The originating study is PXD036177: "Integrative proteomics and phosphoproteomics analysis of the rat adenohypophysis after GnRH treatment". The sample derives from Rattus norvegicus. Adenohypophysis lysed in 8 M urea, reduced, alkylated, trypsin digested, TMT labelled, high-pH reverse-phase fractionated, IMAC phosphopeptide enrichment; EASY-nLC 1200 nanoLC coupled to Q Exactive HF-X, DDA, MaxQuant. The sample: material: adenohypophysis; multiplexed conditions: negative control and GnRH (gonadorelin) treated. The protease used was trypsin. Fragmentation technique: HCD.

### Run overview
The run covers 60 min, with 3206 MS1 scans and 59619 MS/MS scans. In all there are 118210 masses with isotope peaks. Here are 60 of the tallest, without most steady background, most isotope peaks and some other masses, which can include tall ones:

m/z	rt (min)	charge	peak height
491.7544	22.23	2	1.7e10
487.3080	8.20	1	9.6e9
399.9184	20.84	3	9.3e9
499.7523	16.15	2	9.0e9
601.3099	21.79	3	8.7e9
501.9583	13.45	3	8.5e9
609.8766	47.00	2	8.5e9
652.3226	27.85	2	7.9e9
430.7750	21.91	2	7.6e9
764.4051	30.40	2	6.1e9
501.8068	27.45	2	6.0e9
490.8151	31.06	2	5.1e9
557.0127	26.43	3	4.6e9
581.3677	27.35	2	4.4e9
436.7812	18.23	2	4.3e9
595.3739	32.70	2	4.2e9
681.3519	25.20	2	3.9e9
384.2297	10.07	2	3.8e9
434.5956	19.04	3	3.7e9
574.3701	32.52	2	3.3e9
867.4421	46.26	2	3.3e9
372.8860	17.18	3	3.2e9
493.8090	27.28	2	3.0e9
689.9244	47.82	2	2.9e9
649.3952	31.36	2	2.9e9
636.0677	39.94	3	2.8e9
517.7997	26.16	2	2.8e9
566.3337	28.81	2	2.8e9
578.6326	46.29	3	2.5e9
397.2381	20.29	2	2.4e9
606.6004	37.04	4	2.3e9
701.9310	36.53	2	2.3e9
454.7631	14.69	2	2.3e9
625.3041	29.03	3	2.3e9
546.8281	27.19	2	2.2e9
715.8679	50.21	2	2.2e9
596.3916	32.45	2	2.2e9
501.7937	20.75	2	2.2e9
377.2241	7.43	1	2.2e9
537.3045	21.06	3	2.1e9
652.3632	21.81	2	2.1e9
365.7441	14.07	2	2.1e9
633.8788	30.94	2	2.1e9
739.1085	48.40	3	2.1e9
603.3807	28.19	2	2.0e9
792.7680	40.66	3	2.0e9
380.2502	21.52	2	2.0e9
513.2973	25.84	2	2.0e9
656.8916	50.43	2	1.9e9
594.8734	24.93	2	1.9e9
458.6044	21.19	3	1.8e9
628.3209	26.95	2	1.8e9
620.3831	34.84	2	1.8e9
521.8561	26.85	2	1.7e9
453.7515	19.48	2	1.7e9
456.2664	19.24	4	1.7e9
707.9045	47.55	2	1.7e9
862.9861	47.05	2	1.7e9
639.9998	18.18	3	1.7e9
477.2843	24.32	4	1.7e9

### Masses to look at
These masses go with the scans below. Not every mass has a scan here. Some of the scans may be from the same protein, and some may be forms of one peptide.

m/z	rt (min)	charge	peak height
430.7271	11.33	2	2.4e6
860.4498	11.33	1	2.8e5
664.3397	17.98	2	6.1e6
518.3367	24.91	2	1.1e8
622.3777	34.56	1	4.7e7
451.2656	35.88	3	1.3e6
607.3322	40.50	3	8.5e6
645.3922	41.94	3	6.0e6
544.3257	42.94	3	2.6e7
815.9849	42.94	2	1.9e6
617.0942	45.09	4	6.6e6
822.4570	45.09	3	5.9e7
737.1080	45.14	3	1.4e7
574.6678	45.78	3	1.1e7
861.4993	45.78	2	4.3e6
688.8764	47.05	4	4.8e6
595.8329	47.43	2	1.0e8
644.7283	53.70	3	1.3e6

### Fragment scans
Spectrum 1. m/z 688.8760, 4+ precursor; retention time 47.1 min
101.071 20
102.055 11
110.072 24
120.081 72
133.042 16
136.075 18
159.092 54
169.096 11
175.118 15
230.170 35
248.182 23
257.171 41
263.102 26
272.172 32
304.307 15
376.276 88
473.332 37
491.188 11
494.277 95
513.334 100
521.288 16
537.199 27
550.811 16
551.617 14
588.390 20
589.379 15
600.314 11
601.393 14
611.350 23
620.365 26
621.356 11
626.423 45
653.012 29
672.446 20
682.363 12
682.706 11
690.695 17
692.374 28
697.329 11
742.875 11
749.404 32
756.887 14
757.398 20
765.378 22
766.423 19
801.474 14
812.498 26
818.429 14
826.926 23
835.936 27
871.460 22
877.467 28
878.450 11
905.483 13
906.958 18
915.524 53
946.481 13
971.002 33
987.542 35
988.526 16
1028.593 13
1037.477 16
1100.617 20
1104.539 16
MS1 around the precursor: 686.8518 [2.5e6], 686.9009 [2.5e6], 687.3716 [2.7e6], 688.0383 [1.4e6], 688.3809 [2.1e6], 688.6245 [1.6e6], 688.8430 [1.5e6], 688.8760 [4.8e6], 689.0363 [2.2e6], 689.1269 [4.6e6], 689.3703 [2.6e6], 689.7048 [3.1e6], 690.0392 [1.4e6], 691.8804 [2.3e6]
Matched peaks: 101.071 = Imm-Q, 102.055 = Imm-E, 110.072 = Imm-H, 120.081 = Imm-F, 159.092 = Imm-W, 169.096 = PA internal, 230.170 = cleaved tag, 257.171 = y2++, 376.276 = y1+, 494.277 = b6++, 513.334 = y2+, 550.811 = b7++, 551.617 = y13+++, 626.423 = y3+, 692.374 = b10++, 742.875 = y11++, 756.887 = b11++, 812.498 = y4+, 818.429 = y13-NH3++, 826.926 = y13++, 835.936 = b13++, 871.460 = b14++, 906.958 = b15++, 971.002 = b16++, 987.542 = b6+, 1100.617 = b7+
Candidates:
* [+229.1629]-RFPLEDIPADETGAAQWLHK[+229.1629] [almost certain, 99%]
Source protein: 1-acylglycerol-3-phosphate O-acyltransferase 3 (Predicted), isoform CRA_b (Agpat3, A6JK33)

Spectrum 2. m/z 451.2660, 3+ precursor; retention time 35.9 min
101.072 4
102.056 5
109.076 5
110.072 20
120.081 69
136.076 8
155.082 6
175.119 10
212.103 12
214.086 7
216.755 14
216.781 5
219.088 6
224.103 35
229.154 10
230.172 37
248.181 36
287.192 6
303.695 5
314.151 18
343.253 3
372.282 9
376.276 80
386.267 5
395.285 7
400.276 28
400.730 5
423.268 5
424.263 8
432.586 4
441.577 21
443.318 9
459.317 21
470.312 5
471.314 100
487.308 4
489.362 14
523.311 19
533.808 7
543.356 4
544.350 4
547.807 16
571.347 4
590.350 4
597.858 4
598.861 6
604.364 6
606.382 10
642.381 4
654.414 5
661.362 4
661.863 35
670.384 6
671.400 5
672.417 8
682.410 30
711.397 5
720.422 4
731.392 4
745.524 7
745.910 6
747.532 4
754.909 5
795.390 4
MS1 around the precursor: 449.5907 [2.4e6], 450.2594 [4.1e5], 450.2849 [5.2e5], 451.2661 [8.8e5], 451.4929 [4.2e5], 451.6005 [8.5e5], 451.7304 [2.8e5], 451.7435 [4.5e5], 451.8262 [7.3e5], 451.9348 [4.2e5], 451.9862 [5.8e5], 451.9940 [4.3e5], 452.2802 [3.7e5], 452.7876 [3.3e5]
Matched peaks: 120.081 = Imm-F, 212.103 = PN internal, 230.172 = cleaved tag, 287.192 = b1+, 372.282 = a2+, 376.276 = y1+, 400.276 = b2+, 443.318 = a3+, 459.317 = y2-CH4SO+, 471.314 = b3+, 523.311 = y2+, 606.382 = y3-CH4SO+, 654.414 = a5+, 670.384 = y3+, 682.410 = b5+, 720.422 = y4-CH4SO+
Candidates:
* [+229.1629]-GLAPNFM[+15.9949]K[+229.1629] [more likely than not, 65%]
* [+229.1629]-GIAPNFM[+15.9949]K[+229.1629] [less likely, 35%]
These differ only by I and L, which have the same mass.
Source protein: Mitochondrial adenyl nucleotide antiporter SLC25A25 (Slc25a25, Q8K3P6)

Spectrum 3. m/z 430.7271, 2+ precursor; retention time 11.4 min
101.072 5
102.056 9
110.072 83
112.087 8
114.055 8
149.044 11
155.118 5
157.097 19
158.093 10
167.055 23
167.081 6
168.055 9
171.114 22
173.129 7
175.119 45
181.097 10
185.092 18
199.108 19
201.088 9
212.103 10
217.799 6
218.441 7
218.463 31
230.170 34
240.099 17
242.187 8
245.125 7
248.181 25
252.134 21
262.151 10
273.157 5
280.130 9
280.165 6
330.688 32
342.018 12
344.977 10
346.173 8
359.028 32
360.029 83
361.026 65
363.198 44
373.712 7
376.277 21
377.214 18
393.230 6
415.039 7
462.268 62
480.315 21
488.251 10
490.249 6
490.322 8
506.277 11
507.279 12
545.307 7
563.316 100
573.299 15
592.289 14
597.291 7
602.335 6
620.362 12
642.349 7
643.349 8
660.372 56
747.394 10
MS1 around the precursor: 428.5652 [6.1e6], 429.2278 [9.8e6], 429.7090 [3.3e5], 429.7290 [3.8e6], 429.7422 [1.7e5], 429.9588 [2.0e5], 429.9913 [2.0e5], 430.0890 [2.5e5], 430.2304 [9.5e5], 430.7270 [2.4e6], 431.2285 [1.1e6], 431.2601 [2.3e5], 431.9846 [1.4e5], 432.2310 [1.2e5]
Matched peaks: 112.087 = Imm-R-NH3, 114.055 = b1+, 158.093 = y1-NH3+, 175.119 = y1+, 201.088 = b2+, 245.125 = y2-NH3+, 262.151 = y2+, 273.157 = y5-H2O++, 280.130 = b3-H2O+, 330.688 = y6++, 346.173 = y3-NH3+, 363.198 = y3+, 462.268 = y4+, 545.307 = y5-H2O+, 563.316 = y5+, 643.349 = y6-NH3+, 660.372 = y6+, 747.394 = y7+
Candidates:
* [+42.0106]-ASPTVTSR [almost certain, 98%]
Source protein: Complex III subunit 9 (Uqcr10, A0A9K3Y7E2)

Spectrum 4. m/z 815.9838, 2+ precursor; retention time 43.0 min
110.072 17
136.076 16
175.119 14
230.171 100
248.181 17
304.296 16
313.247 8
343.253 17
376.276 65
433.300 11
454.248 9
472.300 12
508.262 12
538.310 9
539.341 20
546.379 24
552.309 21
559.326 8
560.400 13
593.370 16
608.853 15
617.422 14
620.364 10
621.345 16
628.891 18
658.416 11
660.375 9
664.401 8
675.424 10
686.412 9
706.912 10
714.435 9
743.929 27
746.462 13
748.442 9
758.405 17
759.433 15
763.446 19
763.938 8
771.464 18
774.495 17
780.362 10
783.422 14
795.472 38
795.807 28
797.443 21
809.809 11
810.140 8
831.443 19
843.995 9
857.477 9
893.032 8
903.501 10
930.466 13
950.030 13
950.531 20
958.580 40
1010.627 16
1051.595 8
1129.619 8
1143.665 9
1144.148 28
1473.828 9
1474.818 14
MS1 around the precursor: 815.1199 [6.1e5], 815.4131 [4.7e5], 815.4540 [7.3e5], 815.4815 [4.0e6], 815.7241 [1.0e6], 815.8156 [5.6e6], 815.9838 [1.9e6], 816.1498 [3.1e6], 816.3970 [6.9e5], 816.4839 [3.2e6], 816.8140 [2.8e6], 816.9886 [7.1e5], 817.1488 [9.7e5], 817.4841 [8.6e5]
Matched peaks: 110.072 = Imm-H, 136.076 = Imm-Y, 230.171 = cleaved tag, 376.276 = y1+, 508.262 = b2+, 560.400 = y3+, 621.345 = b3+, 675.424 = y4+, 758.405 = b4+, 774.495 = y5+, 857.477 = b5+, 1010.627 = y7+
Candidates:
* [+229.1629]-DYIHVVDLAK[+229.1629] [almost certain, 99%]
Source protein: UDP-glucose 4-epimerase (Gale, P18645)
Probably co-isolated: [+229.1629]-LESTVGSPEK[+229.1629]PLSDLGK[+229.1629] (3+, m/z 815.48): 433.300 = y2+, 472.300 = b2+, 546.379 = y3+, 660.375 = b4+, 748.442 = y5+, 903.501 = b7+, 958.580 = y7+

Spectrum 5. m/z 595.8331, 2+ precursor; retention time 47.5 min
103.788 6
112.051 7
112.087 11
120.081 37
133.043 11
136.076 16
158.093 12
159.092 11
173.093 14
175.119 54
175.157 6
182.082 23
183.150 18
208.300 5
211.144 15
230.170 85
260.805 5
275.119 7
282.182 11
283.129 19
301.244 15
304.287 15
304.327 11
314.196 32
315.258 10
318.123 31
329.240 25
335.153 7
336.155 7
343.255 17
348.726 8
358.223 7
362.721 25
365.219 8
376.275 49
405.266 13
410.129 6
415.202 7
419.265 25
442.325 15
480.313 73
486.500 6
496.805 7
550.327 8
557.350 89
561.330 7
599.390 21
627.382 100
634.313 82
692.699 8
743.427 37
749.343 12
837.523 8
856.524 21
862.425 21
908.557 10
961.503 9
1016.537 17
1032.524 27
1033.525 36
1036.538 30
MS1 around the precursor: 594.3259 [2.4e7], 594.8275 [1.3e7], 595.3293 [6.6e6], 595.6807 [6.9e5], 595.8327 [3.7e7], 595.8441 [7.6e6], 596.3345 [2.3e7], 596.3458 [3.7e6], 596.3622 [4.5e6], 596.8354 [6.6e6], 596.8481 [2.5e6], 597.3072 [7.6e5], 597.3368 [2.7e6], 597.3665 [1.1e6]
Matched peaks: 112.087 = Imm-R-NH3, 133.043 = Imm-C(cam), 158.093 = y1-NH3+, 159.092 = Imm-W, 175.119 = y1+, 230.170 = cleaved tag, 301.244 = a1+, 318.123 = y2-NH3+, 329.240 = b1+, 335.153 = y2+, 415.202 = LDW internal, 442.325 = b2+, 557.350 = b3+, 634.313 = y4+, 743.427 = b4+, 749.343 = y5+, 856.524 = b5+, 862.425 = y6+, 1016.537 = b6+
Candidates:
* [+229.1629]-VLDWIC[+57.0215]R [almost certain, 99%]
Source protein: Phosphoenolpyruvate carboxykinase [GTP], mitochondrial (Pck2, F1LQJ7)

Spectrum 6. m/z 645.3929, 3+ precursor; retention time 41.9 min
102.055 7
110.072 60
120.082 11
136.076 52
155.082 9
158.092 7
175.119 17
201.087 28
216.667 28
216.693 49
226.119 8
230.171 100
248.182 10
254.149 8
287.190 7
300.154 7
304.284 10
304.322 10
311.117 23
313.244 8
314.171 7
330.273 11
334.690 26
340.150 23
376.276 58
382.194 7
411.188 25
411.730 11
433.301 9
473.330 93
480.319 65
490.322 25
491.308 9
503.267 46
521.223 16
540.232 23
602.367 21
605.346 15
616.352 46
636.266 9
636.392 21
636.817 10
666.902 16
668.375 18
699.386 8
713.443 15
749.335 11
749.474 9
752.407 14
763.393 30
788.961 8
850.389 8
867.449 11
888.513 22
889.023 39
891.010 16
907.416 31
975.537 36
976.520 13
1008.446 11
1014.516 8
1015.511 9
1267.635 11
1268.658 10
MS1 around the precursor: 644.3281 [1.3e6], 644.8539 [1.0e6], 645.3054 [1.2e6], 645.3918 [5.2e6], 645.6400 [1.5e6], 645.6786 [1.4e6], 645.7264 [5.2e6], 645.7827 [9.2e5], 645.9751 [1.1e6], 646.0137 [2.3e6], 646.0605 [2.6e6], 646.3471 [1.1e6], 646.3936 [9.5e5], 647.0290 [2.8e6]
Matched peaks: 102.055 = Imm-E, 120.082 = Imm-F, 230.171 = cleaved tag, 287.190 = b1+, 376.276 = y1+, 480.319 = y4++, 602.367 = y3+, 666.902 = b8++, 713.443 = b5+, 788.961 = y9++, 975.537 = b7+
Candidates:
* [+229.1629]-GAILEFDK[+229.1629]PEK[+229.1629] [almost certain, 98%]
Source protein: ATP-binding cassette sub-family C member 8 (Abcc8, Q09429)
Probably co-isolated: [+229.1629]-GTDIM[+15.9949]YTGTLDC[+57.0215]WR (3+, m/z 645.31): 175.119 = y1+, 503.267 = b3+, 616.352 = b4+, 749.335 = y5+, 850.389 = y6+, 907.416 = y7+

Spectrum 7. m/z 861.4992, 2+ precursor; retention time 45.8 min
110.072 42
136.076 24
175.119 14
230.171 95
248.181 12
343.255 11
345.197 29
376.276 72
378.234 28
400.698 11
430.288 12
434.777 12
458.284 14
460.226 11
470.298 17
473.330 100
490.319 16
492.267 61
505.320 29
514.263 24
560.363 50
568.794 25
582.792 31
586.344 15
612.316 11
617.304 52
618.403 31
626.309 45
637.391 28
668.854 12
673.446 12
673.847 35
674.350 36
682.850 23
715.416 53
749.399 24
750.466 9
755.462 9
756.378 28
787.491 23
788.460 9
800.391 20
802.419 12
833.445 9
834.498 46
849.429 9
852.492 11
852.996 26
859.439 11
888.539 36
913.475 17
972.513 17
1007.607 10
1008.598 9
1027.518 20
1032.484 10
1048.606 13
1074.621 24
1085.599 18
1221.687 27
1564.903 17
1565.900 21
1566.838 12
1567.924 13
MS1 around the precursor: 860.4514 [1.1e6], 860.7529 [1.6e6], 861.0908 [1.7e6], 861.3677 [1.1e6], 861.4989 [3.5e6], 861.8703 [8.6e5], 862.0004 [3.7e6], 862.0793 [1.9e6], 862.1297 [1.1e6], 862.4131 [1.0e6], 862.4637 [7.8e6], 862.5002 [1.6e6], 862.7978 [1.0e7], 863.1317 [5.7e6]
Matched peaks: 230.171 = cleaved tag, 345.197 = b1+, 376.276 = y1+, 430.288 = a2+, 458.284 = b2+, 490.319 = y2+, 586.344 = b3+, 637.391 = y3+, 750.466 = y4+, 802.419 = b5+, 852.492 = precursor-H2O++, 852.996 = precursor-NH3++, 859.439 = b6+, 972.513 = b7+, 1007.607 = y7+, 1085.599 = b8+
Candidates:
* [+229.1629]-DLQESGLIFNK[+229.1629] [almost certain, 99%]
Source protein: Surfeit 6 (Surf6, Q5BJZ4)

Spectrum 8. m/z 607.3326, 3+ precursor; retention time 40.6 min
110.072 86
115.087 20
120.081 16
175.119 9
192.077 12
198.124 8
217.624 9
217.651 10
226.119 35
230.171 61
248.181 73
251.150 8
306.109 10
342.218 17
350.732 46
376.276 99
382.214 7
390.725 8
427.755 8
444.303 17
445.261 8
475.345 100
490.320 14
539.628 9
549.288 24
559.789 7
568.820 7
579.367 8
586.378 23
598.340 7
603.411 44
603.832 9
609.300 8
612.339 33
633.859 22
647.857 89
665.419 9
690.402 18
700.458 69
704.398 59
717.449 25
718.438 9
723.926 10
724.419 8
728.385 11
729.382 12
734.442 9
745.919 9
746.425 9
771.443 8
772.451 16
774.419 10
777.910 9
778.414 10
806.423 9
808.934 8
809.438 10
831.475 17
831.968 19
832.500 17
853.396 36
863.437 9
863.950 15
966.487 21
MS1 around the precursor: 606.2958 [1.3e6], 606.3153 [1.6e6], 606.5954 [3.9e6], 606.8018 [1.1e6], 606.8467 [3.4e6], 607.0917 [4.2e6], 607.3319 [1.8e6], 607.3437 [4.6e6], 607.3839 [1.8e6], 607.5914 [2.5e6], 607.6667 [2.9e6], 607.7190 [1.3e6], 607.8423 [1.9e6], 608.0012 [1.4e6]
Matched peaks: 110.072 = Imm-H, 120.081 = Imm-F, 230.171 = cleaved tag, 376.276 = y1+, 427.755 = y5++, 490.320 = y2+, 586.378 = y3-NH3+, 603.411 = y3+, 609.300 = b8++, 647.857 = y9-H2O++, 717.449 = y4+, 853.396 = b5+, 966.487 = b6+
Candidates:
* [+229.1629]-MFTEDLHNLNK[+229.1629] [almost certain, 99%]
Source protein: Large ribosomal subunit protein mL51 (Mrpl51, A0ABK0LVP0)

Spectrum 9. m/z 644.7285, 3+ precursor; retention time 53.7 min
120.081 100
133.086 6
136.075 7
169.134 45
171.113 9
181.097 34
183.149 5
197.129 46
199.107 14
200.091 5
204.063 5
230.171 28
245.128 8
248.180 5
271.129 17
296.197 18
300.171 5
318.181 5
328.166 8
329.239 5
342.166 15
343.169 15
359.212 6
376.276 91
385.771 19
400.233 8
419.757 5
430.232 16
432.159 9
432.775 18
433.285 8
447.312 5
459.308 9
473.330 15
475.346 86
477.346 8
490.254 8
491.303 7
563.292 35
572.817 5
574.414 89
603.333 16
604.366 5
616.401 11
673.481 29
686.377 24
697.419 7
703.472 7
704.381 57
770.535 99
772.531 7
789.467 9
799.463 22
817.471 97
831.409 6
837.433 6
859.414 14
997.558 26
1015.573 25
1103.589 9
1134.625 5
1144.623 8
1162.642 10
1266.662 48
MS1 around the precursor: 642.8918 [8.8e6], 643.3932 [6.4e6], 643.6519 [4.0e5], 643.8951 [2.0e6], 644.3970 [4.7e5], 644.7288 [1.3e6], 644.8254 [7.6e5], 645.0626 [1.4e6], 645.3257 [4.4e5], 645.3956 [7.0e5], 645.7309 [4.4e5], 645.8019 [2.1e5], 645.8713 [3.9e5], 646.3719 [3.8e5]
Matched peaks: 120.081 = Imm-F, 169.134 = PV-CO internal, 171.113 = PT-CO internal, 181.097 = PT-H2O internal, 197.129 = PV internal, 199.107 = PT internal, 230.171 = cleaved tag, 245.128 = FP internal, 296.197 = PVV internal, 359.212 = b1+, 376.276 = y1+, 385.771 = y5++, 459.308 = y6++, 475.346 = y2+, 490.254 = b2+, 574.414 = y3+, 603.333 = b3+, 673.481 = y4+, 686.377 = b4-H2O+, 704.381 = b4+, 770.535 = y5+, 799.463 = b5-H2O+, 817.471 = b5+, 997.558 = b7-H2O+, 1015.573 = b7+, 1144.623 = b8-H2O+, 1162.642 = b8+
Candidates:
* [+229.1629]-EMLTLPTFPVVVK[+229.1629] [almost certain, 99%]
Source protein: Synapsin-2 (Syn2, Q63537)

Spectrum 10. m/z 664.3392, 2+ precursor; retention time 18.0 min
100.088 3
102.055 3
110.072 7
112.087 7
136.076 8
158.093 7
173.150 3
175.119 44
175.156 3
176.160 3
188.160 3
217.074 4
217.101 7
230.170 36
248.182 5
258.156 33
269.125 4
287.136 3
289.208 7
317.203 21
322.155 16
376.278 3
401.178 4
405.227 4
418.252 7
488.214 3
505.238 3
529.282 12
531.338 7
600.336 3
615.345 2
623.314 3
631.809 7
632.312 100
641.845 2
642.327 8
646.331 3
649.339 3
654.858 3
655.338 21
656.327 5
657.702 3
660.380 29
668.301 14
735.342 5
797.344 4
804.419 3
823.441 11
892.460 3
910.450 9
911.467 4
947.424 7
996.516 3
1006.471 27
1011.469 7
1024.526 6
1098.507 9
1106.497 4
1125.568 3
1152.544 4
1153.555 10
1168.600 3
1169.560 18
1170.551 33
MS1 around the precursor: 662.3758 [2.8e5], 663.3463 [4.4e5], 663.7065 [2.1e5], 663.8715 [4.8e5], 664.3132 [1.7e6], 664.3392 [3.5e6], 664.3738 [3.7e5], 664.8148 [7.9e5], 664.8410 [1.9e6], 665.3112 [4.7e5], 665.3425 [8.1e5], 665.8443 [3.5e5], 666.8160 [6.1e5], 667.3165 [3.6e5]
Matched peaks: 102.055 = Imm-E, 112.087 = Imm-R-NH3, 136.076 = Imm-Y, 158.093 = y1-NH3+, 175.119 = y1+, 230.170 = cleaved tag, 287.136 = y2-NH3+, 289.208 = a1+, 317.203 = b1+, 401.178 = y3-NH3+, 418.252 = b2+, 488.214 = y4-NH3+, 505.238 = y4+, 531.338 = b3+, 655.338 = precursor-H2O++, 660.380 = b4+, 668.301 = y5+, 797.344 = y6+, 823.441 = b5+, 892.460 = b6-H2O+, 996.516 = a7+, 1011.469 = y8+, 1024.526 = b7+, 1125.568 = a8+, 1153.555 = b8+
Candidates:
* [+229.1629]-STLEYSNER [almost certain, 99%]
Source protein: ATP-binding cassette sub-family C member 8 (Abcc8, Q09429)

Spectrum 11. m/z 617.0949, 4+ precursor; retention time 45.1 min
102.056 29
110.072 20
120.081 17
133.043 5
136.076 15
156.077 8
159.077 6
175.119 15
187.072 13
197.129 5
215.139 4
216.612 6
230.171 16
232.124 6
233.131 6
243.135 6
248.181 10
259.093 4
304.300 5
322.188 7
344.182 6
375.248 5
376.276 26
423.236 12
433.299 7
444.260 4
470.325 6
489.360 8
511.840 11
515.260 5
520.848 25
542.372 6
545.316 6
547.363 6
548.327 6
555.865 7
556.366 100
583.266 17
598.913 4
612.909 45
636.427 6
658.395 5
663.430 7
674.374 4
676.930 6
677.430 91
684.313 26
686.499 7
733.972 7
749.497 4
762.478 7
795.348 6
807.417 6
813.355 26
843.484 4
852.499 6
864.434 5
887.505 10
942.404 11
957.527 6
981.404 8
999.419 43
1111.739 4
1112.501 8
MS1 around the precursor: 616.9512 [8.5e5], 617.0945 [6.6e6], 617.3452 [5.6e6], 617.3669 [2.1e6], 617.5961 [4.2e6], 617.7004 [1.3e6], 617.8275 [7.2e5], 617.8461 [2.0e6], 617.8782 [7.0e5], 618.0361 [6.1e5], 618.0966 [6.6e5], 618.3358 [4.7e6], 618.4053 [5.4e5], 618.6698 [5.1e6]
Matched peaks: 102.056 = Imm-E, 120.081 = Imm-F, 133.043 = Imm-C(cam), 159.077 = GE-CO internal, 175.119 = y1+, 187.072 = GE internal, 197.129 = VP internal, 215.139 = IE-CO internal, 230.171 = cleaved tag, 243.135 = IE internal, 259.093 = EE internal, 322.188 = y2+, 423.236 = y3+, 470.325 = b5++, 511.840 = b6-H2O++, 520.848 = b6++, 547.363 = b7-H2O++, 556.366 = b7++, 583.266 = y4+, 612.909 = b8++, 677.430 = b9++, 684.313 = y5+, 686.499 = b2+, 733.972 = b10++, 762.478 = b11++, 795.348 = y6-H2O+, 813.355 = y6+, 942.404 = y7+, 981.404 = y8-H2O+, 999.419 = y8+, 1112.501 = y9+
Candidates:
* [+229.1629]-K[+229.1629]VPGVTAIELGEETC[+57.0215]TFR [almost certain, 99%]
Source protein: FMR1 autosomal homolog 2 (Fxr2, A0A8J8YNR6)

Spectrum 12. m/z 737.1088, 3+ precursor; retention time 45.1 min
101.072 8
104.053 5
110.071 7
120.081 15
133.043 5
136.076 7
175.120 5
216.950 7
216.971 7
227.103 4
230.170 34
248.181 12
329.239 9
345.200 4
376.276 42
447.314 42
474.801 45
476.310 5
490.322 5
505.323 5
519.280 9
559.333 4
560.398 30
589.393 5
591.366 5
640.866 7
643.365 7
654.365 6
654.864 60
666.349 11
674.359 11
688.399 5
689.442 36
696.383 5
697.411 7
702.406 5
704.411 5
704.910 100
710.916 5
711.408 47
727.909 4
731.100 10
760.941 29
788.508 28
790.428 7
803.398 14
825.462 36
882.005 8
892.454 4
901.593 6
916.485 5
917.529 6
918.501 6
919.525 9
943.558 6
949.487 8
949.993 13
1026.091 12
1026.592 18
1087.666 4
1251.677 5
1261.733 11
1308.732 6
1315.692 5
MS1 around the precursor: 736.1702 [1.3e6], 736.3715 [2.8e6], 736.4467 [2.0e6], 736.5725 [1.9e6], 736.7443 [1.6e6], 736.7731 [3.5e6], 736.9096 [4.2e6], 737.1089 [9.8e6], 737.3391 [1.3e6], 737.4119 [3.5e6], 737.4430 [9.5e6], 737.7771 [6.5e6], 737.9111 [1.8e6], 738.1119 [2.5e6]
Matched peaks: 120.081 = Imm-F, 230.170 = cleaved tag, 376.276 = y1+, 447.314 = y2+, 474.801 = b4++, 560.398 = y3+, 654.864 = b8++, 689.442 = y4+, 702.406 = b9-H2O++, 711.408 = b9++, 731.100 = precursor-H2O+++, 760.941 = b10++, 788.508 = y5+, 825.462 = b11++, 882.005 = b12++, 901.593 = y6+, 917.529 = b13++, 1087.666 = y8+, 1261.733 = y10+, 1308.732 = b8+
Candidates:
* [+229.1629]-FK[+229.1629]VDSSGEIVELAK[+229.1629] [almost certain, 99%]
Source protein: MYG1 exonuclease (Myg1, Q641W2)

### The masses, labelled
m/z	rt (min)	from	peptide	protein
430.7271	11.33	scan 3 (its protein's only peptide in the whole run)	[+42.0106]-ASPTVTSR	Uqcr10 (rests on one peptide)
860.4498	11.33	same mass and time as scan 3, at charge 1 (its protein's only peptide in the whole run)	[+42.0106]-ASPTVTSR	Uqcr10 (rests on one peptide)
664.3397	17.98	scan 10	[+229.1629]-STLEYSNER	Abcc8
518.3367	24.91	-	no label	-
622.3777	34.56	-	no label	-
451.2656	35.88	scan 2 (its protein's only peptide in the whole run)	[+229.1629]-GLAPNFM[+15.9949]K[+229.1629] (I or L uncertain)	Slc25a25 (rests on one peptide)
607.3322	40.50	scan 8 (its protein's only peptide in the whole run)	[+229.1629]-MFTEDLHNLNK[+229.1629]	Mrpl51 (rests on one peptide)
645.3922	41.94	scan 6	[+229.1629]-GAILEFDK[+229.1629]PEK[+229.1629]	Abcc8
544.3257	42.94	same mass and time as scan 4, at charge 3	[+229.1629]-DYIHVVDLAK[+229.1629]	Gale
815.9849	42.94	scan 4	[+229.1629]-DYIHVVDLAK[+229.1629]	Gale
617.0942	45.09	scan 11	[+229.1629]-K[+229.1629]VPGVTAIELGEETC[+57.0215]TFR	Fxr2
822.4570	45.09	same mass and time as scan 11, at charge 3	[+229.1629]-K[+229.1629]VPGVTAIELGEETC[+57.0215]TFR	Fxr2
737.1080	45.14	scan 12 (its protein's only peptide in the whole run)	[+229.1629]-FK[+229.1629]VDSSGEIVELAK[+229.1629]	Myg1 (rests on one peptide)
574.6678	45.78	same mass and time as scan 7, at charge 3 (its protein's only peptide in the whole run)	[+229.1629]-DLQESGLIFNK[+229.1629]	Surf6 (rests on one peptide)
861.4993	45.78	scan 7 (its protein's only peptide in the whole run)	[+229.1629]-DLQESGLIFNK[+229.1629]	Surf6 (rests on one peptide)
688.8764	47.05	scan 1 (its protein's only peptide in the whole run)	[+229.1629]-RFPLEDIPADETGAAQWLHK[+229.1629]	Agpat3 (rests on one peptide)
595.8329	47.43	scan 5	[+229.1629]-VLDWIC[+57.0215]R	Pck2
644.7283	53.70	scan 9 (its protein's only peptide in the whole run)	[+229.1629]-EMLTLPTFPVVVK[+229.1629]	Syn2 (rests on one peptide)

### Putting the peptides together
- Scans 6 and 10: 2 peptides of ATP-binding cassette sub-family C member 8 (Abcc8, Q09429). These scans cover residues 487-495 and 1555-1565 of its 1582 residues.